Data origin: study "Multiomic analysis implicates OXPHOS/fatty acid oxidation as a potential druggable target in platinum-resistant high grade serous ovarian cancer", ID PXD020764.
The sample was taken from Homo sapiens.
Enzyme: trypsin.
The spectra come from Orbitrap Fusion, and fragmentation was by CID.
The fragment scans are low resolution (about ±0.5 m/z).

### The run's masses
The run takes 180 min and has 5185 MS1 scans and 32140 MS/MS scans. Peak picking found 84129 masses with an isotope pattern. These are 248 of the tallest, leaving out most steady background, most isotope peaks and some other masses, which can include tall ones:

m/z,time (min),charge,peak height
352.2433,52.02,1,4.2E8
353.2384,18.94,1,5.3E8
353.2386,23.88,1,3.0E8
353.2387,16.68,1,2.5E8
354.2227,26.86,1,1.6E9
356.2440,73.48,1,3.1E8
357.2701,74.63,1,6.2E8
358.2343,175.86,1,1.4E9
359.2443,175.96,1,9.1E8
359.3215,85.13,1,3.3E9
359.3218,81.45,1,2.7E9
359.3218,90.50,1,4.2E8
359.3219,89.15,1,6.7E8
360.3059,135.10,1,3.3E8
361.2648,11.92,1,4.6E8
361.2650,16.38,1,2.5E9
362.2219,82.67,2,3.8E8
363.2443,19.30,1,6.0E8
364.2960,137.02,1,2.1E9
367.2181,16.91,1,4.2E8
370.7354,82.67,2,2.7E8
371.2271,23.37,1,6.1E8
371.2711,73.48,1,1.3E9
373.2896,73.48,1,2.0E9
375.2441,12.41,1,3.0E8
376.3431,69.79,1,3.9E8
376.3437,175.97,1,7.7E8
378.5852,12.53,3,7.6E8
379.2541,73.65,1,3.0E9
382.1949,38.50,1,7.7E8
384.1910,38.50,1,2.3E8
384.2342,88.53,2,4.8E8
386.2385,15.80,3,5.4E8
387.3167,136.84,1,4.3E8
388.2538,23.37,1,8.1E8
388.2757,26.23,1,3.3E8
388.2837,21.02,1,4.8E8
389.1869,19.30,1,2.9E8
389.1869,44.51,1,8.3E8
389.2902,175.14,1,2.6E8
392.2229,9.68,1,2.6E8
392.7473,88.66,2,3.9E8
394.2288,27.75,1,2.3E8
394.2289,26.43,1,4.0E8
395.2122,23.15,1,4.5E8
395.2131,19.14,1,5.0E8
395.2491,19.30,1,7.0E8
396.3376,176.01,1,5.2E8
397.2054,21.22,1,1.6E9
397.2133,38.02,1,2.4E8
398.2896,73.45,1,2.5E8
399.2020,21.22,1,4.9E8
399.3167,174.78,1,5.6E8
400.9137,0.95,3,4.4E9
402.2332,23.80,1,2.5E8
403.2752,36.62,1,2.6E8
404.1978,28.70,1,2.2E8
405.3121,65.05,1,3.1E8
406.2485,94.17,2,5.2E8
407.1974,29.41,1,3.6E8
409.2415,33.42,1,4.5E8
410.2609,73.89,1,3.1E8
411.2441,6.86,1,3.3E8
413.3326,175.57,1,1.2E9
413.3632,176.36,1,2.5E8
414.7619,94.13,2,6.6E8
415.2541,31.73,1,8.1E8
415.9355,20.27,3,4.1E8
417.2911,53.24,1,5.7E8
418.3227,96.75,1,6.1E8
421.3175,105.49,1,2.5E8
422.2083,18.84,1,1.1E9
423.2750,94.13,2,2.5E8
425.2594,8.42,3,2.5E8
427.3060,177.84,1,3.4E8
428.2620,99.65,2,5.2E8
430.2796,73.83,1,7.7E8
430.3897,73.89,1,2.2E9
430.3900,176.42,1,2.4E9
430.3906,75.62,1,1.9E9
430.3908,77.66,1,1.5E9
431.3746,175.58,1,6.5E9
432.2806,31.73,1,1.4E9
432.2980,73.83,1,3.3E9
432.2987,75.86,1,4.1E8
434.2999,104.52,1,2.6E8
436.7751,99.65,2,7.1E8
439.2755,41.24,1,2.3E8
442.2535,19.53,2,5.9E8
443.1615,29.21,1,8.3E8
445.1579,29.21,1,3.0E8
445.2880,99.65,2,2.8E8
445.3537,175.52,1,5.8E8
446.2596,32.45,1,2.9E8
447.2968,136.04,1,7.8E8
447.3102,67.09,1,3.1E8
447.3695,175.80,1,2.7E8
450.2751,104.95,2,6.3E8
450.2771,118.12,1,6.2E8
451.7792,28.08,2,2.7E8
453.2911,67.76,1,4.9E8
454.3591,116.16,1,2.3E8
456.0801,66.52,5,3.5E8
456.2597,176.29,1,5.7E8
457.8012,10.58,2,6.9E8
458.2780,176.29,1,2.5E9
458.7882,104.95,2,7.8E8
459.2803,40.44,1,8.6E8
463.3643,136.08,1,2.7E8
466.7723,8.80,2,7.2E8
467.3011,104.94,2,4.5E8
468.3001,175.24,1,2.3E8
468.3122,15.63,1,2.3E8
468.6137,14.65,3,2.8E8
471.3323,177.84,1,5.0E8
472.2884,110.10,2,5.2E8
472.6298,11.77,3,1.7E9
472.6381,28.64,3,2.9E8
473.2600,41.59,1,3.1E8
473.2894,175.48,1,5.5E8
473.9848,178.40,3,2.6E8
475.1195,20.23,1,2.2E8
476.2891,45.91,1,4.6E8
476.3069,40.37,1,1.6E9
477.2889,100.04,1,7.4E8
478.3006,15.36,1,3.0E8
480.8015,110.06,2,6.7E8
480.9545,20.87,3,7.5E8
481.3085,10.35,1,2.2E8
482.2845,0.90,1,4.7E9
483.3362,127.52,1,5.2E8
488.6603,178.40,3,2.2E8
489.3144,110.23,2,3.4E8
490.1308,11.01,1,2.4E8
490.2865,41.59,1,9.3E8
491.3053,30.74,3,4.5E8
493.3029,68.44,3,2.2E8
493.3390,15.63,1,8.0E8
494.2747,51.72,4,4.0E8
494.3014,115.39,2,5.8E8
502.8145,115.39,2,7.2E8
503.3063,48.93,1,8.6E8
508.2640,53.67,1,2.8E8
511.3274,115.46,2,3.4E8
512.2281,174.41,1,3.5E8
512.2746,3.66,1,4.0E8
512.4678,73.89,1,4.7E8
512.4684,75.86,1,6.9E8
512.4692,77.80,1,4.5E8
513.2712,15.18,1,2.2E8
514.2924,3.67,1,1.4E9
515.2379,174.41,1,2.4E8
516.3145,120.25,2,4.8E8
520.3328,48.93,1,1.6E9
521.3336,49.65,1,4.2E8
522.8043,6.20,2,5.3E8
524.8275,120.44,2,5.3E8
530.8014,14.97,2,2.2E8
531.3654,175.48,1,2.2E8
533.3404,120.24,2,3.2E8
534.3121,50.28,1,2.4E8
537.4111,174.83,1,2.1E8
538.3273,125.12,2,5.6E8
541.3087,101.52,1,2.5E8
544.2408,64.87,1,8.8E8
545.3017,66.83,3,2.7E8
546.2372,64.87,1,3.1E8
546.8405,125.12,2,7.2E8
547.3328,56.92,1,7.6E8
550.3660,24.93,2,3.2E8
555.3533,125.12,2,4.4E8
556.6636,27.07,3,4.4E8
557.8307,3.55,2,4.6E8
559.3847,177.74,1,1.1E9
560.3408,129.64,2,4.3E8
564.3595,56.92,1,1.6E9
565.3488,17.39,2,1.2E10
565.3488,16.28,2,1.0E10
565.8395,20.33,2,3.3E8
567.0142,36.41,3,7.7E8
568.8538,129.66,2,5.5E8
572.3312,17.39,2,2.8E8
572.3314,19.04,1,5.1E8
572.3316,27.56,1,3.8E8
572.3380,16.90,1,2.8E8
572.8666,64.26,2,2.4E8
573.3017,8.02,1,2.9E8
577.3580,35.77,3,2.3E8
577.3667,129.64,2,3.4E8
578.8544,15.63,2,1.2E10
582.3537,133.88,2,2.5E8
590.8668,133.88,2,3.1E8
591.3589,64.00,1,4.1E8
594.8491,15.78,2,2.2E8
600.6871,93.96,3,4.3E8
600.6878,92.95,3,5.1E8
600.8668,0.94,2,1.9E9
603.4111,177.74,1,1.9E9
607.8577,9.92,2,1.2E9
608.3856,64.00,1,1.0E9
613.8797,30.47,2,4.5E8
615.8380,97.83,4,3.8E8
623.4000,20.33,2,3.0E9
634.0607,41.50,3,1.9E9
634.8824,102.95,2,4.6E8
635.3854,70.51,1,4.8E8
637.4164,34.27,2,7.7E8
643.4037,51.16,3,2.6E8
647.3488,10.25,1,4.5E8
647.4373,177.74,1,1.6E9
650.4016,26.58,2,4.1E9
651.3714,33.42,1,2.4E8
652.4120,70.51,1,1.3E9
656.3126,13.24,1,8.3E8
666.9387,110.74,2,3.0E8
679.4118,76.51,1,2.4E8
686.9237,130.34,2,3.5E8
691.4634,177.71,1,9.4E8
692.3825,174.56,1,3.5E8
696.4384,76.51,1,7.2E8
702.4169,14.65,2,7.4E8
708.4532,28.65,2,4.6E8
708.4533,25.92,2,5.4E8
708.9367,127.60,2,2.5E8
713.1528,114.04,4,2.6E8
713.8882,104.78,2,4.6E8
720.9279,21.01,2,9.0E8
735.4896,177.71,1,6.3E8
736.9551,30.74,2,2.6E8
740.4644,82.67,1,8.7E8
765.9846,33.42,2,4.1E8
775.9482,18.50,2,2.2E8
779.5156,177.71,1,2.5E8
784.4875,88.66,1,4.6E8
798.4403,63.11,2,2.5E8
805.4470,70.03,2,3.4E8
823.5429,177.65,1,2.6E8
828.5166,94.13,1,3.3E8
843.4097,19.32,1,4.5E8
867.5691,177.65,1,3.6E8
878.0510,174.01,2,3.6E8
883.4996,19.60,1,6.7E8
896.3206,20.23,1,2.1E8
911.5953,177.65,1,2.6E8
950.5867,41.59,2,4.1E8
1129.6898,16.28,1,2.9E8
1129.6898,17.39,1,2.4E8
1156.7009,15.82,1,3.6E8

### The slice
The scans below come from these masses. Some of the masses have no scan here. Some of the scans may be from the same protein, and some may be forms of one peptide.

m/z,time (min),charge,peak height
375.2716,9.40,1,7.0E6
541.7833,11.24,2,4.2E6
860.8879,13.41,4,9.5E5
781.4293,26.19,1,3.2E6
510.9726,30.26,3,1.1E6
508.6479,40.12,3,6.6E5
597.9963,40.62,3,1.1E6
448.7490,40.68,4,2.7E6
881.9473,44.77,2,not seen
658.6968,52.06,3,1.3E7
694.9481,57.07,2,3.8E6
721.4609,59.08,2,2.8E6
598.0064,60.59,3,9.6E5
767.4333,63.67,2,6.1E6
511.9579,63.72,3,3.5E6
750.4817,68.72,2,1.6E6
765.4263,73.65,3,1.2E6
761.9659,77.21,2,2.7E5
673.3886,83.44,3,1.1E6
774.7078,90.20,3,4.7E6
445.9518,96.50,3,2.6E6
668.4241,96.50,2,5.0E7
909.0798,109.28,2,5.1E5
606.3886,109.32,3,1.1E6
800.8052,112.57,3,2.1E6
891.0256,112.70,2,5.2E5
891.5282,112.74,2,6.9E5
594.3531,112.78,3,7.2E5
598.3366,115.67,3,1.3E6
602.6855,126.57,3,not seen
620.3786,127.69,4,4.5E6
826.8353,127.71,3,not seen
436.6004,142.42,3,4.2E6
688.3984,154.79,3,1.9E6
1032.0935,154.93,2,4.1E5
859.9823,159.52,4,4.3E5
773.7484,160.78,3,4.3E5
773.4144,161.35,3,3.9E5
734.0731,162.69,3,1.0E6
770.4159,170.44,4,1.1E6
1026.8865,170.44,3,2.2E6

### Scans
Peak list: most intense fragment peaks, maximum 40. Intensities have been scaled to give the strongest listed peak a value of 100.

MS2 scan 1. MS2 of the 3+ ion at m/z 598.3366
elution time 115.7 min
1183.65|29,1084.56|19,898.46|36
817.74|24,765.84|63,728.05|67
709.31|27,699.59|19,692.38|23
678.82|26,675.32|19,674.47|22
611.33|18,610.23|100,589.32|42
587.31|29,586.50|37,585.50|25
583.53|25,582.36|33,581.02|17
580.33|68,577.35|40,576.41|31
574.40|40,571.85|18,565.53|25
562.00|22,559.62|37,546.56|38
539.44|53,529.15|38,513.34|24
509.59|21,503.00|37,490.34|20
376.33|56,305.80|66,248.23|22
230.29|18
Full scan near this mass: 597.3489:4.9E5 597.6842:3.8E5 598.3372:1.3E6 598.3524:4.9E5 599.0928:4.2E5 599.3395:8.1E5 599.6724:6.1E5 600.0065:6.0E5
Assigned peaks: [(376.33, "y1 +K[+229.1629]"), (513.34, "y2 +H"), (610.23, "y3 +P"), (305.80, "y3++"), (898.46, "b6"), (1084.56, "b7 +W"), (1183.65, "b8 +V"), (692.38, "y4-NH3"), (709.31, "y4 or b10++"), (611.33, "y3 isotope")]
Putative peptide: [+229.1629]-MYIFGGWVPHK[+229.1629]
Conf.: 60%
Source protein: Host cell factor 2 (HCFC2, Q9Y5Z7), if the peptide is right

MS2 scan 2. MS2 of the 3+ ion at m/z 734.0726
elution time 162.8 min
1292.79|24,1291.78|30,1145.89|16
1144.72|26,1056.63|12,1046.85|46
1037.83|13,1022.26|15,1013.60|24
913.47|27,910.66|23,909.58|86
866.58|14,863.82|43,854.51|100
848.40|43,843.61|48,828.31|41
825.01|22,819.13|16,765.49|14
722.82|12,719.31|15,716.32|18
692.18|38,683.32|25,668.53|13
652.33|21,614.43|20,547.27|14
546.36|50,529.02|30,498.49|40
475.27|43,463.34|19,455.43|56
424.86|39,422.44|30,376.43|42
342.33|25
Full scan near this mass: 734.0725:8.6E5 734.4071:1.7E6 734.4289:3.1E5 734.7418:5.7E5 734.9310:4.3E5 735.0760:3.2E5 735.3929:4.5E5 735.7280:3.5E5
Assigned peaks: [(376.43, "y1 +K[+229.1629]"), (475.27, "y2 +V"), (546.36, "y3 +A"), (683.32, "y4 +H"), (342.33, "y4++"), (909.58, "y6 +PE"), (455.43, "y6++"), (1056.63, "y7 +F"), (529.02, "y7++"), (848.40, "y12++"), (652.33, "b4"), (765.49, "b5 +I"), (866.58, "b6 +T"), (1013.60, "b7 +F"), (1144.72, "b8 +M"), (1291.78, "b9 +F"), (828.31, "b12++ +PEH"), (863.82, "b13++ +A"), (498.49, "b7-H2O++"), (819.13, "b12-H2O++"), (854.51, "b13-H2O++"), (547.27, "y3 isotope"), (910.66, "y6 isotope"), (1145.89, "b8 isotope"), (1292.79, "b9 isotope")]
Putative peptide: [+229.1629]-GFAFITFMFPEHAVK[+229.1629]
Conf.: 99%
Source protein: Probable RNA-binding protein 19 (RBM19, Q9Y4C8)

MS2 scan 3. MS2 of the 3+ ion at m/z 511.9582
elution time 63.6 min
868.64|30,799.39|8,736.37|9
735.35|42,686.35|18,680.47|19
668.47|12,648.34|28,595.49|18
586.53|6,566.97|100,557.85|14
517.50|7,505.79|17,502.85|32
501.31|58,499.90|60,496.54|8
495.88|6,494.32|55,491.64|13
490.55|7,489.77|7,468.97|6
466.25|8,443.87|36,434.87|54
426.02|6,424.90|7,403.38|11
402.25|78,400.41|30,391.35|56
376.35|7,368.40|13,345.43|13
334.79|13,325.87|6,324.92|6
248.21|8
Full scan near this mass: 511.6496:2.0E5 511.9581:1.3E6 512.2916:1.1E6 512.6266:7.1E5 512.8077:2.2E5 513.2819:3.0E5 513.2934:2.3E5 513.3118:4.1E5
Assigned peaks: [(402.25, "y3 +GK[+42.0106]R"), (501.31, "y4 +V"), (648.34, "y5 +F"), (324.92, "y5++"), (735.35, "y6 +S"), (368.40, "y6++"), (424.90, "y7++ +L"), (686.35, "b6"), (799.39, "b7 +L"), (400.41, "b7++"), (443.87, "b8++ +S"), (517.50, "b9++ +F"), (566.97, "b10++ +V"), (595.49, "b11++ +G"), (680.47, "b12++ +K[+42.0106]"), (466.25, "y8-H2O++"), (334.79, "b6-H2O++"), (391.35, "b7-H2O++"), (434.87, "b8-H2O++"), (557.85, "b10-H2O++"), (403.38, "y3 isotope"), (736.37, "y6 isotope")]
Putative peptide: [+229.1629]-GGPGSTLSFVGK[+42.0106]R
Conf.: 99%
Source protein: Telomerase RNA component interacting RNase (TRIR, Q9BQ61)

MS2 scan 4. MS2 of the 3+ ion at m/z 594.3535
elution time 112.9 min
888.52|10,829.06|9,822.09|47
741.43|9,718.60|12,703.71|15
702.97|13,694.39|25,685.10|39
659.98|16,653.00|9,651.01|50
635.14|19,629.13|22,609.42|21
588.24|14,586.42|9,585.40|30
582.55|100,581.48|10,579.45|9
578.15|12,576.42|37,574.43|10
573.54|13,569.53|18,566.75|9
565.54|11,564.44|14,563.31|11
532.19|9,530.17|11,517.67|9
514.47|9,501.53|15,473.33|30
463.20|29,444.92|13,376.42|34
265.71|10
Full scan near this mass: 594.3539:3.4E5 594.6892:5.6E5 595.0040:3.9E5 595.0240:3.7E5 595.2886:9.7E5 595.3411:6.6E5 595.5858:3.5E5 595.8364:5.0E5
Assigned peaks: [(376.42, "y1 +K[+229.1629]"), (463.20, "y2 +S"), (564.44, "y3 +T"), (741.43, "b4"), (888.52, "b5 +F"), (444.92, "b5++"), (501.53, "b6++ +I"), (609.42, "b8++ +DT"), (659.98, "b9++ +T"), (703.71, "b10++ +S"), (651.01, "b9-H2O++")]
Putative peptide: [+229.1629]-IDLK[+42.0106]FIDTTSK[+229.1629]
Conf.: 98%
Source protein: Large ribosomal subunit protein uL3 (RPL3, P39023)

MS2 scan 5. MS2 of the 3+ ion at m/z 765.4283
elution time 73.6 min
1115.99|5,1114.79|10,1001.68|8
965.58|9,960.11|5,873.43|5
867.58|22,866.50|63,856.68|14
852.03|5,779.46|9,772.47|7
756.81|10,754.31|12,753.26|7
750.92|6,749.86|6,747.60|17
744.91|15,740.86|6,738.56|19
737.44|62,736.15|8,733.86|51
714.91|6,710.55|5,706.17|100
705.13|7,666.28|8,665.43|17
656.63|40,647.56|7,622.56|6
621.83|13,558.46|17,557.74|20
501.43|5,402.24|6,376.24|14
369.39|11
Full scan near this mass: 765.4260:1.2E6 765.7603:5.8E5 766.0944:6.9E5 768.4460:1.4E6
Assigned peaks: [(376.24, "y1 +K[+229.1629]"), (737.44, "y4 +PYT"), (369.39, "y4++"), (866.50, "y5 +E"), (965.58, "y6 +V"), (647.56, "y9++ +IQS"), (772.47, "b5"), (873.43, "b6 +T"), (1001.68, "b7 +Q"), (501.43, "b7++"), (1114.79, "b8 +I"), (557.74, "b8++"), (621.83, "b9++ +Q"), (665.43, "b10++ +S"), (714.91, "b11++ +V"), (779.46, "b12++ +E"), (960.11, "b15++ +PYT"), (656.63, "b10-H2O++"), (706.17, "b11-H2O++"), (738.56, "y4 isotope"), (867.58, "y5 isotope")]
Putative peptide: [+229.1629]-DISGK[+42.0106]TQIQSVEPYTK[+229.1629]
Conf.: 99%
Source protein: Signal transducer and activator of transcription 3 (STAT3, P40763)

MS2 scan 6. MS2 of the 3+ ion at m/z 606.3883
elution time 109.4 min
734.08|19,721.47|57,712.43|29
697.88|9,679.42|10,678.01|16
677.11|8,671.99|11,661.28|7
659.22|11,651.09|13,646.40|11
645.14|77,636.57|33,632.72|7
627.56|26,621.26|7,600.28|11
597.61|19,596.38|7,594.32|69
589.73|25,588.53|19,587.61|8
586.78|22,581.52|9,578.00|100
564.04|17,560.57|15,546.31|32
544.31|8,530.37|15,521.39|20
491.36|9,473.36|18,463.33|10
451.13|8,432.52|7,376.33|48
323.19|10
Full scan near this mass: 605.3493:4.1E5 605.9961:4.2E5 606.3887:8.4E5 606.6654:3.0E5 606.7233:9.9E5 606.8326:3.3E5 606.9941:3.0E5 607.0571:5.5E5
Assigned peaks: [(376.33, "y1 +K[+229.1629]"), (546.31, "y2 +K[+42.0106]"), (645.14, "y3 +V"), (544.31, "y8++"), (451.13, "b7++"), (530.37, "b9++ +GT"), (586.78, "b10++ +I"), (636.57, "b11++ +V"), (721.47, "b12++ +K[+42.0106]"), (578.00, "b10-H2O++")]
Putative peptide: [+229.1629]-TTVISAVGTIVK[+42.0106]K[+229.1629]
Conf.: 99%
Source protein: SAP30-binding protein (SAP30BP, Q9UHR5)

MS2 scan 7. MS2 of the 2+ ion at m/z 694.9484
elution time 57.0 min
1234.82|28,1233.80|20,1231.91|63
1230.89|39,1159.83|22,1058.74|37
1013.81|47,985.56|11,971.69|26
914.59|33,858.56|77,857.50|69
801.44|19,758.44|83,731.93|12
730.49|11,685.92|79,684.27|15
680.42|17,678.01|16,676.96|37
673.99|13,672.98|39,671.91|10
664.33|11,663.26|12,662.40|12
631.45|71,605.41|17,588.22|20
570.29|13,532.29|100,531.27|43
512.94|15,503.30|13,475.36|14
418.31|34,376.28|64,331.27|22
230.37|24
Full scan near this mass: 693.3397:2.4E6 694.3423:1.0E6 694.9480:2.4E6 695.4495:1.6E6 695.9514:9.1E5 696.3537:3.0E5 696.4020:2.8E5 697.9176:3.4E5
Assigned peaks: [(376.28, "y1 +K[+229.1629]"), (475.36, "y2 +V"), (532.29, "y3 +G"), (631.45, "y4 +V"), (801.44, "y5 +K[+42.0106]"), (858.56, "y6 +G"), (971.69, "y7 +L"), (1058.74, "y8 +S"), (331.27, "b1 +[+229.1629]-T"), (418.31, "b2 +S"), (531.27, "b3 +L"), (588.22, "b4 +G"), (758.44, "b5 +K[+42.0106]"), (857.50, "b6 +V"), (914.59, "b7 +G"), (570.29, "b4-H2O"), (503.30, "a3"), (730.49, "a5"), (685.92, "precursor-H2O++")]
Putative peptide: [+229.1629]-TSLGK[+42.0106]VGVK[+229.1629]
Conf.: 99%
Source protein: Proliferation marker protein Ki-67 (MKI67, P46013)

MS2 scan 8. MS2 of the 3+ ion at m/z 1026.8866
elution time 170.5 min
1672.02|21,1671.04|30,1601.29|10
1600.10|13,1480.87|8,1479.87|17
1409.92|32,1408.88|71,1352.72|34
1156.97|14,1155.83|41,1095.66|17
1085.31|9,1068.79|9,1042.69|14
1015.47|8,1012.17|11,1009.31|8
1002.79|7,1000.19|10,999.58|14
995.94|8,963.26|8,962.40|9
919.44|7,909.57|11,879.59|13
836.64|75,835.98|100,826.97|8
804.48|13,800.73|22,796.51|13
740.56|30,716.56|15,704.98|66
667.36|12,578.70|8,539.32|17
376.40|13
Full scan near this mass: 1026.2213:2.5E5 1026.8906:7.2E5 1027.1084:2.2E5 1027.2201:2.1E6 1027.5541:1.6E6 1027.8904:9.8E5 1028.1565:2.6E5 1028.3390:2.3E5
Assigned peaks: [(376.40, "y1 +K[+229.1629]"), (539.32, "y2 +Y"), (667.36, "y3 +Q"), (796.51, "y4 +E"), (909.57, "y5 +L"), (1095.66, "y7 +AD"), (1408.88, "y10 +PSE"), (704.98, "y10++"), (1479.87, "y11 +A"), (740.56, "y11++"), (804.48, "y12++ +Q"), (962.40, "y15++ +STQ"), (716.56, "b4"), (879.59, "b5 +Y"), (1042.69, "b6 +Y"), (1155.83, "b7 +I"), (578.70, "b7++"), (1600.10, "b11"), (800.73, "b11++"), (1671.04, "b12 +A"), (835.98, "b12++"), (826.97, "b12-H2O++"), (1156.97, "b7 isotope"), (1409.92, "y10 isotope"), (1480.87, "y11 isotope"), (1601.29, "b11 isotope"), (1672.02, "b12 isotope")]
Putative peptide: [+229.1629]-LFLIYYISTQQAPSEADLEQYK[+229.1629]
Conf.: 99%
Source protein: Sec1 family domain-containing protein 1 (SCFD1, Q8WVM8)

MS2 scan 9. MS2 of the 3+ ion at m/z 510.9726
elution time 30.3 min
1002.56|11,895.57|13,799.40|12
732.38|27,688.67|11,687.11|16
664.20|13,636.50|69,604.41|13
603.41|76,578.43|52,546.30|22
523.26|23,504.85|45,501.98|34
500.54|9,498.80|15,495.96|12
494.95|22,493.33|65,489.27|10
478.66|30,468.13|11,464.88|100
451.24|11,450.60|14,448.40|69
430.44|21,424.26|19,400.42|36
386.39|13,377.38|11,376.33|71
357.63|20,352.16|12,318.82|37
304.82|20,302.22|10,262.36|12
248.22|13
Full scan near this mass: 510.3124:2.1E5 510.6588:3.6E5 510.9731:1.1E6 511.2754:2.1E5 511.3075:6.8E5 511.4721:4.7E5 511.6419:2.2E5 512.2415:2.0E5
Assigned peaks: [(376.33, "y1 +K[+229.1629]"), (546.30, "y2 +K[+42.0106]"), (603.41, "y3 +G"), (302.22, "y3++"), (732.38, "y4 +E"), (895.57, "y5 +Y"), (448.40, "y5++"), (504.85, "y6++ +I"), (424.26, "b2 +[+229.1629]-GH"), (523.26, "b3 +V"), (262.36, "b3++"), (636.50, "b4 +I"), (318.82, "b4++"), (799.40, "b5 +Y"), (400.42, "b5++"), (464.88, "b6++ +E"), (493.33, "b7++ +G"), (578.43, "b8++ +K[+42.0106]"), (377.38, "y1 isotope"), (604.41, "y3 isotope")]
Putative peptide: [+229.1629]-GHVIYEGK[+42.0106]K[+229.1629]
Conf.: 99%
Source protein: Nuclear receptor corepressor 2 (NCOR2, Q9Y618)

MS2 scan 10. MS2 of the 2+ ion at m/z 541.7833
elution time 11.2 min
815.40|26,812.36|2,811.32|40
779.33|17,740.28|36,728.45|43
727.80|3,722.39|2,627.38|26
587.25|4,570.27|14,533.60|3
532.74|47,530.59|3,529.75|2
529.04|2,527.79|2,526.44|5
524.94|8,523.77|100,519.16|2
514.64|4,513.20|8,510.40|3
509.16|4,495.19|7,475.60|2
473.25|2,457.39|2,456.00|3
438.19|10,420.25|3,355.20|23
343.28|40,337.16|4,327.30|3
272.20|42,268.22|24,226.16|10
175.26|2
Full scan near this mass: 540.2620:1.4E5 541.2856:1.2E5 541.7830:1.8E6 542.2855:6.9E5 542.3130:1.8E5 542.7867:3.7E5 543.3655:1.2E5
Assigned peaks: nothing assigned
Putative peptide: unidentified

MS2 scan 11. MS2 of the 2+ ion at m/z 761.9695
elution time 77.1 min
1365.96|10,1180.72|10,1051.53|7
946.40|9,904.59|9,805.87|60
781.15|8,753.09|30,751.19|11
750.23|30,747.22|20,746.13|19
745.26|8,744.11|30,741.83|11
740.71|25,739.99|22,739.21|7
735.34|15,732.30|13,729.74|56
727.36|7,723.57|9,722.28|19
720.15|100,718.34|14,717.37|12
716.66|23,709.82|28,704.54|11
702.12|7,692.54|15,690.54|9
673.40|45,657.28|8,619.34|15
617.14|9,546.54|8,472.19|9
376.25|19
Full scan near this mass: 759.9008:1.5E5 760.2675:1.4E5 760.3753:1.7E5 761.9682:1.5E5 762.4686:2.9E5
Assigned peaks: [(376.25, "y1 +K[+229.1629]"), (546.54, "y2 +K[+42.0106]"), (704.54, "y4 +GT"), (805.87, "y5 +T"), (904.59, "y6 +V"), (1051.53, "y7 +F"), (1180.72, "y8 +E"), (472.19, "b2 +[+229.1629]-IE"), (619.34, "b3 +F"), (718.34, "b4 +V"), (753.09, "precursor-H2O++")]
Putative peptide: [+229.1629]-IEFVTGTK[+42.0106]K[+229.1629]
Conf.: 99%
Source protein: SAP30-binding protein (SAP30BP, Q9UHR5)

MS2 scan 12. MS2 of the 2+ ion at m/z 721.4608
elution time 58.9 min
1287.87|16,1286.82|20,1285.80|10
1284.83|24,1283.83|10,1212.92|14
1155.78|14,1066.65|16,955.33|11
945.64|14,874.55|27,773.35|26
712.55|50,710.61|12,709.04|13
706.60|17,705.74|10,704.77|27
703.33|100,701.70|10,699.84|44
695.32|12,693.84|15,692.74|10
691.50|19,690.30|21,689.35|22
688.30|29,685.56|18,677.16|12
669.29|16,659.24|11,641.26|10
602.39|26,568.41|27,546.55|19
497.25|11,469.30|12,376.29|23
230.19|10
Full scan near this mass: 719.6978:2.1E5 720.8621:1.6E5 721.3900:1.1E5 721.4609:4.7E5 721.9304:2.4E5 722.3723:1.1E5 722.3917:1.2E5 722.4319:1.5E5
Assigned peaks: [(376.29, "y1 +K[+229.1629]"), (546.55, "y2 +K[+42.0106]"), (874.55, "y6"), (945.64, "y7 +A"), (1155.78, "y9 +PL"), (497.25, "b3 +[+229.1629]-GPL"), (568.41, "b4 +A"), (669.29, "b5 +T"), (1066.65, "b9"), (469.30, "a3"), (712.55, "precursor-H2O++")]
Putative peptide: [+229.1629]-GPLATGGIK[+42.0106]K[+229.1629]
Conf.: 99%
Source protein: Translation machinery-associated protein 7B (TMA7B, A0A024R1R8) (or a close relative)

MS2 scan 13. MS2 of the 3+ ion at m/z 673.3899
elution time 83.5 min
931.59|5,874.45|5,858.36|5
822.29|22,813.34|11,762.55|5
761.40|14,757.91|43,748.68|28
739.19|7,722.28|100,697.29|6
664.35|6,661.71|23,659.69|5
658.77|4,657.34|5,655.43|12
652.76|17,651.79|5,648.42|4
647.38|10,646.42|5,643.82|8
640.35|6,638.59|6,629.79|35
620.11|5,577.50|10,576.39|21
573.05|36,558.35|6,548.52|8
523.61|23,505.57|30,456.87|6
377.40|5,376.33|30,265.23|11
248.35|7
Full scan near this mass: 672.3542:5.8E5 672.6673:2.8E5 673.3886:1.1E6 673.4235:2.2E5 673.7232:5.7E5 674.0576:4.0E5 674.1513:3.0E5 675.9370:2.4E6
Assigned peaks: [(376.33, "y1 +K[+229.1629]"), (576.39, "y3 +AE"), (647.38, "y4 +A"), (761.40, "y5 +N"), (874.45, "y6 +I"), (523.61, "b8++"), (573.05, "b9++ +V"), (629.79, "b10++ +I"), (722.28, "b12++ +NA"), (757.91, "b13++ +A"), (822.29, "b14++ +E"), (558.35, "y3-H2O"), (456.87, "b7-H2O++"), (748.68, "b13-H2O++"), (377.40, "y1 isotope"), (577.50, "y3 isotope"), (648.42, "y4 isotope"), (762.55, "y5 isotope")]
Putative peptide: [+229.1629]-SATK[+42.0106]VTADVINAAEK[+229.1629]
Conf.: 99%
Source protein: D-3-phosphoglycerate dehydrogenase (PHGDH, O43175)

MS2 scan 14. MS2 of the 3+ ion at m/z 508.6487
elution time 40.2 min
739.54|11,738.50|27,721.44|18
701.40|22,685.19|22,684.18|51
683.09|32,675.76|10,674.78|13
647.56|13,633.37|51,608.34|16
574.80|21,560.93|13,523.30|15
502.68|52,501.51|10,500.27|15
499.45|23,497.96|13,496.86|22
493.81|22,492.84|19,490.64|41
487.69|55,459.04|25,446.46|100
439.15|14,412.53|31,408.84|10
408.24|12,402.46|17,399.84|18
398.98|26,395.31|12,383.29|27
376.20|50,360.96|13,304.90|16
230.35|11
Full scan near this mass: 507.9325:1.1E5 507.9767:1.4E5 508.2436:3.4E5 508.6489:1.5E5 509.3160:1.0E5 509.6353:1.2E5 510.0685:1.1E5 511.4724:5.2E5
Assigned peaks: [(376.20, "y1 +K[+229.1629]"), (633.37, "y3 +EQ"), (402.46, "y4++ +K[+42.0106]"), (459.04, "y5++ +L"), (523.30, "y6++ +Q"), (608.34, "b3 +[+229.1629]-HLQ"), (304.90, "b3++"), (721.44, "b4 +L"), (446.46, "b5++ +K[+42.0106]"), (574.80, "b7++ +EQ"), (502.68, "precursor-H2O+++")]
Putative peptide: [+229.1629]-HLQLK[+42.0106]EQK[+229.1629]
Conf.: 99%
Source protein: Signal transducer and activator of transcription 1-alpha/beta (STAT1, P42224)

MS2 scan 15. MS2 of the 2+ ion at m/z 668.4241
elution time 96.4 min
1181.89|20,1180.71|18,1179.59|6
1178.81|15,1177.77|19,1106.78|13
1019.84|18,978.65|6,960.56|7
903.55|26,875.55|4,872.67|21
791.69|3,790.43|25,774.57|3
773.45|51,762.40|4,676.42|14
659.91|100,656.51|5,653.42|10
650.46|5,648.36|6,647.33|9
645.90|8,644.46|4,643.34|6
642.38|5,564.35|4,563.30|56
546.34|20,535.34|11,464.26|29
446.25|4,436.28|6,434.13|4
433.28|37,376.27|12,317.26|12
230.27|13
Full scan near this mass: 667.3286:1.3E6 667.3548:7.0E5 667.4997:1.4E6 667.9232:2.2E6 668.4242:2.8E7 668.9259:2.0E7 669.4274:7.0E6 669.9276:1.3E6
Assigned peaks: [(376.27, "y1 +K[+229.1629]"), (433.28, "y2 +G"), (546.34, "y3 +L"), (773.45, "y5 +LN"), (872.67, "y6 +V"), (317.26, "b1 +[+229.1629]-S"), (464.26, "b2 +F"), (563.30, "b3 +V"), (676.42, "b4 +L"), (790.43, "b5 +N"), (903.55, "b6 +L"), (960.56, "b7 +G"), (642.38, "y4-H2O"), (643.34, "y4-NH3"), (446.25, "b2-H2O"), (436.28, "a2"), (535.34, "a3"), (762.40, "a5"), (875.55, "a6"), (659.91, "precursor-H2O++"), (434.13, "y2 isotope"), (564.35, "b3 isotope"), (774.57, "y5 isotope")]
Putative peptide: [+229.1629]-SFVLNLGK[+229.1629]
Conf.: 99%
Source protein: Galectin-1 (LGALS1, P09382)

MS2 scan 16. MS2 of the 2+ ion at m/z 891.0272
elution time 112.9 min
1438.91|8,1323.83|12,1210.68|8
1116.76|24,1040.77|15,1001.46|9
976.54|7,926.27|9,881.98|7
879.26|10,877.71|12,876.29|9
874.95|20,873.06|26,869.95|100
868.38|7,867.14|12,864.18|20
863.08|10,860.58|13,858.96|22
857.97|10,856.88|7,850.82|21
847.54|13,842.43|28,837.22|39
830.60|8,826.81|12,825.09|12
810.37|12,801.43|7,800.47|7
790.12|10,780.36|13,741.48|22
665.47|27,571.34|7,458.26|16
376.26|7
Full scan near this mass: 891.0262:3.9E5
Assigned peaks: [(376.26, "y1 +K[+229.1629]"), (665.47, "y4 +TTS"), (780.36, "y5 +D"), (1040.77, "y7 +FI"), (1210.68, "y8 +K[+42.0106]"), (1323.83, "y9 +L"), (1438.91, "y10 +D"), (458.26, "b2 +[+229.1629]-ID"), (571.34, "b3 +L"), (741.48, "b4 +K[+42.0106]"), (1001.46, "b6 +FI"), (1116.76, "b7 +D"), (860.58, "a5"), (881.98, "precursor-H2O++")]
Putative peptide: [+229.1629]-IDLK[+42.0106]FIDTTSK[+229.1629]
Conf.: 99%
Source protein: Large ribosomal subunit protein uL3 (RPL3, P39023)

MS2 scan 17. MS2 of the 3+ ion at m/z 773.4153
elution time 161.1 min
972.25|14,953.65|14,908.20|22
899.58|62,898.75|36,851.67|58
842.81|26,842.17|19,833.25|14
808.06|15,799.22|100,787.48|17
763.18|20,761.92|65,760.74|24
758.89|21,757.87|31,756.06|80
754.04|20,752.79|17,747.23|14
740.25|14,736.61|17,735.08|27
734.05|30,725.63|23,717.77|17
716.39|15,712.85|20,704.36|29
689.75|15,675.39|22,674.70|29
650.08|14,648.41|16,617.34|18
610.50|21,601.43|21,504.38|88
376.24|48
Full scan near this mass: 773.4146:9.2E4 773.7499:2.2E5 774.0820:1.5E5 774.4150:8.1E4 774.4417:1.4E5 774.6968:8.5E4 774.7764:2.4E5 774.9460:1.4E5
Assigned peaks: [(376.24, "y1 +K[+229.1629]"), (504.38, "y2 +Q"), (617.34, "y3 +L"), (704.36, "y4 +S"), (610.50, "b9++"), (808.06, "b12++ +FTF"), (908.20, "b14++ +SL"), (851.67, "b13++ or y5")]
Putative peptide: [+229.1629]-EASNMGWLTFTFSLQK[+229.1629]
Conf.: 90%
Source protein: Protein flightless-1 homolog (FLII, Q13045)

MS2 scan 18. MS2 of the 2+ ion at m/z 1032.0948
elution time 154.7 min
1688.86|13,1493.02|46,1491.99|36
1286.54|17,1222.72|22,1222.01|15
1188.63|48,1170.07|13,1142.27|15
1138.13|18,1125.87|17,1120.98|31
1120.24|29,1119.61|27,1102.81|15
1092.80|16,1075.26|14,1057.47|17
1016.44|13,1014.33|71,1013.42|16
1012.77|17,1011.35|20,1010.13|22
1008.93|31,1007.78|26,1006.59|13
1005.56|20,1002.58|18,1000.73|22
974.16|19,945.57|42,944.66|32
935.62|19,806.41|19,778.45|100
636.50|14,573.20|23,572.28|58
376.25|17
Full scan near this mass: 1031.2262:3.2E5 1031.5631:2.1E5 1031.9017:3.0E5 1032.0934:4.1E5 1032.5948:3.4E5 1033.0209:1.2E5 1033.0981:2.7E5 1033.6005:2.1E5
Assigned peaks: [(376.25, "y1 +K[+229.1629]"), (636.50, "y3 +FL"), (806.41, "y4 +K[+42.0106]"), (935.62, "y5 +E"), (1119.61, "y7 +IA"), (1491.99, "y11"), (572.28, "b3 +[+229.1629]-VQD"), (944.66, "b7"), (1057.47, "b8 +I"), (1102.81, "y7-NH3"), (573.20, "b3 isotope")]
Putative peptide: [+229.1629]-VQDGLSDIAEK[+42.0106]FLK[+229.1629]
Conf.: 99%
Source protein: Transcriptional regulator ATRX (ATRX, P46100)

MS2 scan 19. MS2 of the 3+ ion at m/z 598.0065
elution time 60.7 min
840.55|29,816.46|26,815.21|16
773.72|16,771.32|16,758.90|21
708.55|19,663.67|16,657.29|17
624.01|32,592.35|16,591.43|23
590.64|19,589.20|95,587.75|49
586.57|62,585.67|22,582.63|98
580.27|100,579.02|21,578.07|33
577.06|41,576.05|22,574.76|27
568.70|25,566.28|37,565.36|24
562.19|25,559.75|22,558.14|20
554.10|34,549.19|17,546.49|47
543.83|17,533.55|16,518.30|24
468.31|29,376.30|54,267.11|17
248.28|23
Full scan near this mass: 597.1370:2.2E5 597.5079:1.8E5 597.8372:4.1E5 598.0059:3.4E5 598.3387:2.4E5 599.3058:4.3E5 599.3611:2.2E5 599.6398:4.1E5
Assigned peaks: [(376.30, "y1 +K[+229.1629]"), (546.49, "y2 +K[+42.0106]"), (468.31, "y5++ +DNC[+57.0215]"), (568.70, "y7++ +TV"), (657.29, "b4"), (543.83, "b8++"), (624.01, "b9++ +C[+57.0215]")]
Putative peptide: [+229.1629]-INSITVDNC[+57.0215]K[+42.0106]K[+229.1629]
Conf.: 99%
Source protein: Adenylyl cyclase-associated protein 1 (CAP1, Q01518)

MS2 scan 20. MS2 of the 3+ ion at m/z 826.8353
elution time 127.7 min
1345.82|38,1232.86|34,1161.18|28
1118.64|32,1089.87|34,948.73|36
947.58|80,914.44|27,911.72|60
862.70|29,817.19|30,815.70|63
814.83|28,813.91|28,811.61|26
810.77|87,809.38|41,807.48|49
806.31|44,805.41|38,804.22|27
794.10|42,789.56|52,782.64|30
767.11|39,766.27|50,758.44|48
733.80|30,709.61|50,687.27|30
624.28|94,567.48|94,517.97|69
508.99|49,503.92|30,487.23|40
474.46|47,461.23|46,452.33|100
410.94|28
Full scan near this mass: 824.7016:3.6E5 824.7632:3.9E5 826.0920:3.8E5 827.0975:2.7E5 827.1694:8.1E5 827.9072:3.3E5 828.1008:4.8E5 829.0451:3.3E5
Assigned peaks: [(487.23, "y4"), (624.28, "y5 +H"), (947.58, "y8 +PLL"), (474.46, "y8++"), (1118.64, "y10 +GN"), (1232.86, "y11 +N"), (1345.82, "y12 +L"), (410.94, "b5++"), (461.23, "b6++ +T"), (517.97, "b7++ +L"), (567.48, "b8++ +V"), (709.61, "b11++ +LNG"), (766.27, "b12++ +N"), (814.83, "b13++ +P"), (862.70, "b14-H2O++"), (948.73, "y8 isotope")]
Putative peptide: [+229.1629]-LVHLQTLVLNGNPLLHAQLR
Conf.: 99%
Source protein: Protein flightless-1 homolog (FLII, Q13045)

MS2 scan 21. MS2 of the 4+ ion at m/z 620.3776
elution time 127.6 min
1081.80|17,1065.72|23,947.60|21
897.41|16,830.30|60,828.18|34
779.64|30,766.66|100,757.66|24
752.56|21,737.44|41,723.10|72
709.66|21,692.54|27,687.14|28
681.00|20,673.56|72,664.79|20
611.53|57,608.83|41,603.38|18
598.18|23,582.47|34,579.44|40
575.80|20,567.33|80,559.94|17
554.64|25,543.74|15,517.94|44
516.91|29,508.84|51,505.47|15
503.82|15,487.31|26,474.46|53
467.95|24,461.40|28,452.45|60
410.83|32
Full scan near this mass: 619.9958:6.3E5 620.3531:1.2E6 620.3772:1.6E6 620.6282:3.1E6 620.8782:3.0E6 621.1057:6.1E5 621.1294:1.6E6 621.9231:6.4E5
The same neutral mass as scan 20, in a different charge state and at about the same time. Shared peaks include that scan's b6++, b7++, b8++, b11++, b12++, y4, y8 and y8++.
Assigned peaks: [(487.31, "y4"), (737.44, "y6 +LH"), (947.60, "y8 +PL"), (474.46, "y8++"), (559.94, "y10++ +GN"), (673.56, "y12++ +LN"), (723.10, "y13++ +V"), (779.64, "y14++ +L"), (830.30, "y15++ +T"), (579.44, "b3 +[+229.1629]-LVH"), (692.54, "b4 +L"), (410.83, "b5++ +Q"), (461.40, "b6++ +T"), (517.94, "b7++ +L"), (567.33, "b8++ +V"), (681.00, "b10++ +LN"), (709.66, "b11++ +G"), (766.66, "b12++ +N"), (757.66, "b12-H2O++")]
Putative peptide: [+229.1629]-LVHLQTLVLNGNPLLHAQLR
Conf.: 99%
Source protein: Protein flightless-1 homolog (FLII, Q13045)

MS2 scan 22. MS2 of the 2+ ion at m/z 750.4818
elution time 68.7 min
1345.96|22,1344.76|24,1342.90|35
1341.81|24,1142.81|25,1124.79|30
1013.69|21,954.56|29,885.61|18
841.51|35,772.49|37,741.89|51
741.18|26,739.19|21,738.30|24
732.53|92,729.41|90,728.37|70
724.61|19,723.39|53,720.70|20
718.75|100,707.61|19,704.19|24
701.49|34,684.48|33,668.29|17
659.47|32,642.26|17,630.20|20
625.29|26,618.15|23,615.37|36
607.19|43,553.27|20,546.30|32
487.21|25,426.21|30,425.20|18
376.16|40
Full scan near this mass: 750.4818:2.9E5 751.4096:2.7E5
Assigned peaks: [(376.16, "y1 +K[+229.1629]"), (546.30, "y2 +K[+42.0106]"), (659.47, "y3 +L"), (772.49, "y4 +L"), (885.61, "y5 +L"), (1013.69, "y6 +Q"), (1142.81, "y7 +E"), (487.21, "b2 +[+229.1629]-QE"), (615.37, "b3 +Q"), (728.37, "b4 +L"), (841.51, "b5 +L"), (954.56, "b6 +L"), (1124.79, "b7 +K[+42.0106]")]
Putative peptide: [+229.1629]-QEQLLLK[+42.0106]K[+229.1629]
Conf.: 99%
Source protein: Signal transducer and activator of transcription 1-alpha/beta (STAT1, P42224)

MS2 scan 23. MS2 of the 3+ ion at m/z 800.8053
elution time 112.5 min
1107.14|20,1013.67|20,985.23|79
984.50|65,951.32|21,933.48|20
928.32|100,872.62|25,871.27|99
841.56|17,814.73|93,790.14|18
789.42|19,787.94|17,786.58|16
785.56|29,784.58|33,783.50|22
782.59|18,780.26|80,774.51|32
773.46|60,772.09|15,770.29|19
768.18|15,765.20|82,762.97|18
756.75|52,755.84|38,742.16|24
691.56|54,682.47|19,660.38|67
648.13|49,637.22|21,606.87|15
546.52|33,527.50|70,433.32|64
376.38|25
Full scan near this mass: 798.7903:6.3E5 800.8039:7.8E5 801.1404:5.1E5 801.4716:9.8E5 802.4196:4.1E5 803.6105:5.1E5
Compared with scan 15, this peptide measures about 1064.56 Da heavier. Recurring here: scan 15's y1, y2, y3, y5 and y6.
Assigned peaks: [(376.38, "y1 +K[+229.1629]"), (433.32, "y2 +G"), (546.52, "y3 +L"), (660.38, "y4 +N"), (773.46, "y5 +L"), (872.62, "y6 +V"), (780.26, "y12++"), (770.29, "b5"), (841.56, "b6 +A"), (527.50, "b8++ +PD"), (648.13, "b10++ +AK[+42.0106]"), (765.20, "b12++ +SF"), (814.73, "b13++ +V"), (871.27, "b14++ +L"), (928.32, "b15++ +N"), (984.50, "b16++ +L"), (682.47, "b11-H2O++"), (691.56, "b11++ or y17+++"), (774.51, "y5 isotope")]
Putative peptide: [+229.1629]-VRGEVAPDAK[+42.0106]SFVLNLGK[+229.1629]
Conf.: 99%
Source protein: Galectin-1 (LGALS1, P09382)

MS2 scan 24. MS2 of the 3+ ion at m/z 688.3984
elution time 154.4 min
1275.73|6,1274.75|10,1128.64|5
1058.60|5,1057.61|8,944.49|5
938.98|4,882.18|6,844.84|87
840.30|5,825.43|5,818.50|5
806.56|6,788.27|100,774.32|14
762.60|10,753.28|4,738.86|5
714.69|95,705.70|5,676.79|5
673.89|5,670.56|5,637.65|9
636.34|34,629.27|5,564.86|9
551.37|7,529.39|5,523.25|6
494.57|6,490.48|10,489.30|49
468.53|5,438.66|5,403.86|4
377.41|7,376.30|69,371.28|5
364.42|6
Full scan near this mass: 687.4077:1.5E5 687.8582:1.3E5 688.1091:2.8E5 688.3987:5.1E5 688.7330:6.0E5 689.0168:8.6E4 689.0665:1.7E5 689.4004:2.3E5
The same neutral mass as scan 18, at another charge and at about the same time. The peaks in common include that scan's b7, b8, y1, y3 and y4.
Assigned peaks: [(376.30, "y1 +K[+229.1629]"), (489.30, "y2 +L"), (636.34, "y3 +F"), (806.56, "y4 +K[+42.0106]"), (403.86, "y4++"), (944.49, "b7"), (1057.61, "b8 +I"), (529.39, "b8++"), (1128.64, "b9 +A"), (564.86, "b9++"), (714.69, "b11++ +EK[+42.0106]"), (788.27, "b12++ +F"), (844.84, "b13++ +L"), (551.37, "y7-H2O++"), (377.41, "y1 isotope"), (490.48, "y2 isotope"), (1058.60, "b8 isotope")]
Putative peptide: [+229.1629]-VQDGLSDIAEK[+42.0106]FLK[+229.1629]
Conf.: 99%
Source protein: Transcriptional regulator ATRX (ATRX, P46100)

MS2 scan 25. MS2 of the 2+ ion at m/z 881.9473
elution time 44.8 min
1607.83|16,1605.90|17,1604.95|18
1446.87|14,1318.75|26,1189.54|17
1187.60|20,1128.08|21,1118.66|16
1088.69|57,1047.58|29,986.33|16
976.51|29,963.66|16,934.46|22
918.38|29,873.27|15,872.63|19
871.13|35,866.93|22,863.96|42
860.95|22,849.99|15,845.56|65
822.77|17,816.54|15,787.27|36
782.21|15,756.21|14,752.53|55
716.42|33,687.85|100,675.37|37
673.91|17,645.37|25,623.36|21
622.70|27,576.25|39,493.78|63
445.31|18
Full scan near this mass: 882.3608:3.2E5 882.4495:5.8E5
Assigned peaks: [(645.37, "y9"), (716.42, "y10 +A"), (787.27, "y11 +A"), (918.38, "y12 +M"), (1088.69, "y13 +K[+42.0106]"), (1187.60, "y14 +V"), (1318.75, "y15 +M"), (1446.87, "y17 +GA"), (445.31, "b3 +[+229.1629]-SGA"), (576.25, "b4 +M"), (675.37, "b5 +V"), (845.56, "b6 +K[+42.0106]"), (976.51, "b7 +M"), (1047.58, "b8 +A"), (1118.66, "b9 +A"), (1189.54, "b10 +A"), (873.27, "precursor-H2O++")]
Putative peptide: [+229.1629]-SGAMVK[+42.0106]MAAAGGGGGGGR
Conf.: 99%
Source protein: Heterogeneous nuclear ribonucleoprotein L (HNRNPL, P14866)

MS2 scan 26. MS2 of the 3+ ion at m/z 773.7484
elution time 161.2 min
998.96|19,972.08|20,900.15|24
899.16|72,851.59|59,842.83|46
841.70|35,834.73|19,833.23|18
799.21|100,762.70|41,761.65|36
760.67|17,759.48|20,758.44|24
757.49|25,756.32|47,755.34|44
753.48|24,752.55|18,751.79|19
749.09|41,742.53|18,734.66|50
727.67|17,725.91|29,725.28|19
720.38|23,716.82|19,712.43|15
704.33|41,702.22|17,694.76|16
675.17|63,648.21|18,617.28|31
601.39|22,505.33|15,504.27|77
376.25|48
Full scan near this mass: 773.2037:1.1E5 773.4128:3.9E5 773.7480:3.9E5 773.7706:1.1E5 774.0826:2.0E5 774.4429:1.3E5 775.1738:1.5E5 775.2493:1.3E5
Assigned peaks: [(376.25, "y1 +K[+229.1629]"), (504.27, "y2 +Q"), (617.28, "y3 +L"), (704.33, "y4 +S"), (734.66, "b11++"), (725.28, "b11-H2O++"), (899.16, "b14-H2O++"), (851.59, "y5 or b13++"), (505.33, "y2 isotope")]
Putative peptide: [+229.1629]-EASNMGWLTFTFSLQK[+229.1629] as its M+1 isotope
Conf.: 90%
Source protein: Protein flightless-1 homolog (FLII, Q13045)

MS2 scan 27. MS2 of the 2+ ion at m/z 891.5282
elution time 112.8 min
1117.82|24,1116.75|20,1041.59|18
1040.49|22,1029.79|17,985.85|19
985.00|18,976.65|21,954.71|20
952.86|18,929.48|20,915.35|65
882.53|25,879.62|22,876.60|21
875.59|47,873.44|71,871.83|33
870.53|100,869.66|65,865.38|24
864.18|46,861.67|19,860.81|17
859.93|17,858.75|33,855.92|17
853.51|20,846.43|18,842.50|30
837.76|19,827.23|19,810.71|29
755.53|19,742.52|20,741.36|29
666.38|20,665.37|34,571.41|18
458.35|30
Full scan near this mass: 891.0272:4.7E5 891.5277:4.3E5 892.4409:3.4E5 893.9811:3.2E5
Assigned peaks: nothing assigned
Putative peptide: unassigned

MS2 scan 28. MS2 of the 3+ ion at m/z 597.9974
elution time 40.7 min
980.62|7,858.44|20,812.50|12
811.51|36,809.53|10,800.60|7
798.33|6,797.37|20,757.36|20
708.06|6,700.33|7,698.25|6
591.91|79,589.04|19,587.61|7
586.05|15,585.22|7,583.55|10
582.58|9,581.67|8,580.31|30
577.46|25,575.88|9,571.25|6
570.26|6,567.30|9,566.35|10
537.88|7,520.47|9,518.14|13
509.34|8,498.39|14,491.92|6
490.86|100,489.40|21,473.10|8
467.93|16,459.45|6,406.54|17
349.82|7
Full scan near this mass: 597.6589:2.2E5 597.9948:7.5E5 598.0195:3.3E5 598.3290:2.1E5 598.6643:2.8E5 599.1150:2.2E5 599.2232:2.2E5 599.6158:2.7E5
Assigned peaks: [(700.33, "y5"), (757.36, "y6 +G"), (858.44, "y7 +T"), (498.39, "y8++ +H"), (698.25, "b4"), (349.82, "b4++"), (797.37, "b5 +V"), (467.93, "b6++ +H"), (518.14, "b7++ +T"), (809.53, "b12++"), (570.26, "y4-NH3"), (489.40, "y8-H2O++"), (509.34, "b7-H2O++"), (537.88, "b8-H2O++"), (800.60, "b12-H2O++"), (591.91, "precursor-H2O+++"), (798.33, "b5 isotope")]
Putative peptide: [+229.1629]-HAEMVHTGLK[+42.0106]LER
Conf.: 99%
Source protein: Adenylyl cyclase-associated protein 1 (CAP1, Q01518)

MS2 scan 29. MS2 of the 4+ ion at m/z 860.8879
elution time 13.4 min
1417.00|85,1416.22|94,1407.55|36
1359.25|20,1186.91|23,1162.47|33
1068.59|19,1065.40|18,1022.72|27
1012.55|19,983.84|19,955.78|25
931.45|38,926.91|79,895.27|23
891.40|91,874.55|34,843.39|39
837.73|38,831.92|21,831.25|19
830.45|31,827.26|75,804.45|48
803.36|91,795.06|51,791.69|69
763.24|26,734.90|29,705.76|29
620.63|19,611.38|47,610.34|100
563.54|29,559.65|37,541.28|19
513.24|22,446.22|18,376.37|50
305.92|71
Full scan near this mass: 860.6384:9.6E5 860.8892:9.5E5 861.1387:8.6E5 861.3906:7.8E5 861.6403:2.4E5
Assigned peaks: [(376.37, "y1 +K[+229.1629]"), (513.24, "y2 +H"), (610.34, "y3 +P"), (305.92, "y3++"), (795.06, "y14++"), (830.45, "y15++ +A"), (1186.91, "y27++"), (446.22, "b2 +[+229.1629]-TD"), (803.36, "b6"), (563.54, "b9++ +Q[+0.9840]HG"), (734.90, "b15++"), (763.24, "b16++ +G"), (827.26, "b18++ +GA"), (891.40, "b20++ +GA"), (926.91, "b21++ +A"), (955.78, "b22++ +G"), (983.84, "b23++ +G"), (1012.55, "b24++ +G"), (1162.47, "b28++"), (1416.22, "b32++"), (1022.72, "b34+++ +PH"), (620.63, "y18+++ or b11++"), (791.69, "b17++ or y27+++"), (611.38, "y3 isotope"), (804.45, "b6 isotope")]
Putative peptide: [+229.1629]-TDNAGDQ[+0.9840]HGGGGGGGGGAGAAGGGGGGENYDDPHK[+229.1629]
Conf.: 20%
Lower-ranked matches: [+229.1629]-TDN[+0.9840]AGDQHGGGGGGGGGAGAAGGGGGGENYDDPHK[+229.1629] (15%)
Same sequence; the site is what is uncertain.
Source protein: Heterogeneous nuclear ribonucleoprotein L (HNRNPL, P14866), if the peptide is right

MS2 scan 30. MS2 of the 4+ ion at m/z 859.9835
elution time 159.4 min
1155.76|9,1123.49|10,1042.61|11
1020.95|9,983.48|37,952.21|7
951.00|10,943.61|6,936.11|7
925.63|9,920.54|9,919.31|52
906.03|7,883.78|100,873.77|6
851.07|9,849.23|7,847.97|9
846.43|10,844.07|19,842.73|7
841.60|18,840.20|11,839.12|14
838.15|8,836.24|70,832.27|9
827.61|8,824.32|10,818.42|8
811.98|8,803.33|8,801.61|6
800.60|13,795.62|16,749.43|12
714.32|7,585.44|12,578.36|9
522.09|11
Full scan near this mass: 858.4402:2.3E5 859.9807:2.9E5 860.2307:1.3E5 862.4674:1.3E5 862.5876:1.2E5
Assigned peaks: [(883.78, "y11++"), (919.31, "y12++ +A"), (1042.61, "b6"), (1155.76, "b7 +I"), (800.60, "b11++"), (836.24, "b12++ +A"), (585.44, "b3-H2O"), (983.48, "y13++ or b15-H2O++")]
Putative peptide: [+229.1629]-LFLIYYISTQQAPSEADLEQYK[+229.1629]K[+229.1629] as its M+1 isotope
Conf.: 60%
Source protein: Sec1 family domain-containing protein 1 (SCFD1, Q8WVM8), if the peptide is right

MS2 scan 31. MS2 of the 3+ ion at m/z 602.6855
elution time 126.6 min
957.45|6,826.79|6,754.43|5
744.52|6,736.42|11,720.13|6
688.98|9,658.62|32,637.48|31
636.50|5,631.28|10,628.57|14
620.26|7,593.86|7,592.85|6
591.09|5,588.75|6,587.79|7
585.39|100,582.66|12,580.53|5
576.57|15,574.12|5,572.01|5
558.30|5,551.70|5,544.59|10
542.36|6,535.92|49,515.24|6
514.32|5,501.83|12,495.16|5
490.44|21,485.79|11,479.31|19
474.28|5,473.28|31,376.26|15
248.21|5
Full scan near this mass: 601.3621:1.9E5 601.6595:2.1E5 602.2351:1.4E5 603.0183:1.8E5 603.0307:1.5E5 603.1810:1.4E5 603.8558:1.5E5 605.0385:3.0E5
Assigned peaks: [(376.26, "y1 +K[+229.1629]"), (490.44, "y2 +N"), (637.48, "y3 +F"), (736.42, "y4 +V"), (957.45, "b7"), (479.31, "b7++"), (535.92, "b8++ +L"), (585.39, "b9++ +V"), (473.28, "y2-NH3"), (576.57, "b9-H2O++")]
Putative peptide: [+229.1629]-DEDGLVVLVFNK[+229.1629]
Conf.: 99%
Source protein: Nucleoporin p54 (NUP54, Q7Z3B4)

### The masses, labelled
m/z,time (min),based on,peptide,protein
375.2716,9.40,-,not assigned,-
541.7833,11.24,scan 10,not assigned,-
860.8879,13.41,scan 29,[+229.1629]-TDNAGDQ[+0.9840]HGGGGGGGGGAGAAGGGGGGENYDDPHK[+229.1629] (only a guess),"HNRNPL, if the peptide is right"
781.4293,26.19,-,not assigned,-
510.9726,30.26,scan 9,[+229.1629]-GHVIYEGK[+42.0106]K[+229.1629],NCOR2
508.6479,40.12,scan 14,[+229.1629]-HLQLK[+42.0106]EQK[+229.1629],STAT1
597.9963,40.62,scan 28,[+229.1629]-HAEMVHTGLK[+42.0106]LER,CAP1
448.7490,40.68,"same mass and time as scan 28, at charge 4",[+229.1629]-HAEMVHTGLK[+42.0106]LER,CAP1
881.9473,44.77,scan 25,[+229.1629]-SGAMVK[+42.0106]MAAAGGGGGGGR,HNRNPL
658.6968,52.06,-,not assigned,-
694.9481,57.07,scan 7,[+229.1629]-TSLGK[+42.0106]VGVK[+229.1629],MKI67
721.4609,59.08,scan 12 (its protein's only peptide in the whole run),[+229.1629]-GPLATGGIK[+42.0106]K[+229.1629],TMA7B (or a close relative) (rests on one peptide)
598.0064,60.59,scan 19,[+229.1629]-INSITVDNC[+57.0215]K[+42.0106]K[+229.1629],CAP1
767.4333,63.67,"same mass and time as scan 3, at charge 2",[+229.1629]-GGPGSTLSFVGK[+42.0106]R,TRIR
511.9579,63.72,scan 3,[+229.1629]-GGPGSTLSFVGK[+42.0106]R,TRIR
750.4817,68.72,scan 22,[+229.1629]-QEQLLLK[+42.0106]K[+229.1629],STAT1
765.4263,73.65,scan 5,[+229.1629]-DISGK[+42.0106]TQIQSVEPYTK[+229.1629],STAT3
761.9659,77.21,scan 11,[+229.1629]-IEFVTGTK[+42.0106]K[+229.1629],SAP30BP
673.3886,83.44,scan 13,[+229.1629]-SATK[+42.0106]VTADVINAAEK[+229.1629],PHGDH
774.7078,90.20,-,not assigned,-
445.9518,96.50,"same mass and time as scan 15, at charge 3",[+229.1629]-SFVLNLGK[+229.1629],LGALS1
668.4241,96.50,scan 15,[+229.1629]-SFVLNLGK[+229.1629],LGALS1
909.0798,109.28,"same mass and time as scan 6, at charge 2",[+229.1629]-TTVISAVGTIVK[+42.0106]K[+229.1629],SAP30BP
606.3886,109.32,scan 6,[+229.1629]-TTVISAVGTIVK[+42.0106]K[+229.1629],SAP30BP
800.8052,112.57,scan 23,[+229.1629]-VRGEVAPDAK[+42.0106]SFVLNLGK[+229.1629],LGALS1
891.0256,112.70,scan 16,[+229.1629]-IDLK[+42.0106]FIDTTSK[+229.1629],RPL3
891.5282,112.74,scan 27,not assigned,-
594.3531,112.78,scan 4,[+229.1629]-IDLK[+42.0106]FIDTTSK[+229.1629],RPL3
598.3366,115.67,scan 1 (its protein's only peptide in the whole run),[+229.1629]-MYIFGGWVPHK[+229.1629] (uncertain),"HCFC2, if the peptide is right (rests on one peptide)"
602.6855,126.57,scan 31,[+229.1629]-DEDGLVVLVFNK[+229.1629],NUP54
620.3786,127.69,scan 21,[+229.1629]-LVHLQTLVLNGNPLLHAQLR,FLII
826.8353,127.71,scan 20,[+229.1629]-LVHLQTLVLNGNPLLHAQLR,FLII
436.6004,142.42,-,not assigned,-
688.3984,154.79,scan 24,[+229.1629]-VQDGLSDIAEK[+42.0106]FLK[+229.1629],ATRX
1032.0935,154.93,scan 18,[+229.1629]-VQDGLSDIAEK[+42.0106]FLK[+229.1629],ATRX
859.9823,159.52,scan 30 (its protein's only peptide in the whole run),[+229.1629]-LFLIYYISTQQAPSEADLEQYK[+229.1629]K[+229.1629] as its M+1 isotope (uncertain),"SCFD1, if the peptide is right (rests on one peptide)"
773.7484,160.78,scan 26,[+229.1629]-EASNMGWLTFTFSLQK[+229.1629] as its M+1 isotope,FLII
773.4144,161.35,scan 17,[+229.1629]-EASNMGWLTFTFSLQK[+229.1629],FLII
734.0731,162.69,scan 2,[+229.1629]-GFAFITFMFPEHAVK[+229.1629],RBM19
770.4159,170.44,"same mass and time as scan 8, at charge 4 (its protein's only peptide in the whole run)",[+229.1629]-LFLIYYISTQQAPSEADLEQYK[+229.1629],SCFD1 (rests on one peptide)
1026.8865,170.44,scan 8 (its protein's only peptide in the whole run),[+229.1629]-LFLIYYISTQQAPSEADLEQYK[+229.1629],SCFD1 (rests on one peptide)

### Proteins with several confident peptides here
- Scans 6 and 11: 2 peptides of SAP30-binding protein (SAP30BP, Q9UHR5). These scans cover residues 221-229 and 293-305 of its 308 residues.
- Scans 14 and 22: 2 peptides of Signal transducer and activator of transcription 1-alpha/beta (STAT1, P42224). These scans cover residues 194-201 and 406-413 of its 750 residues.
- Scans 15 and 23: 2 peptides of Galectin-1 (LGALS1, P09382). These scans cover residues 20-37 of its 135 residues.
- Scans 17, 20, 21 and 26: 2 peptides of Protein flightless-1 homolog (FLII, Q13045). These scans cover residues 173-192 and 991-1006 of its 1269 residues.
- Scans 19 and 28: 2 peptides of Adenylyl cyclase-associated protein 1 (CAP1, Q01518). These scans cover residues 72-84 and 367-377 of its 475 residues.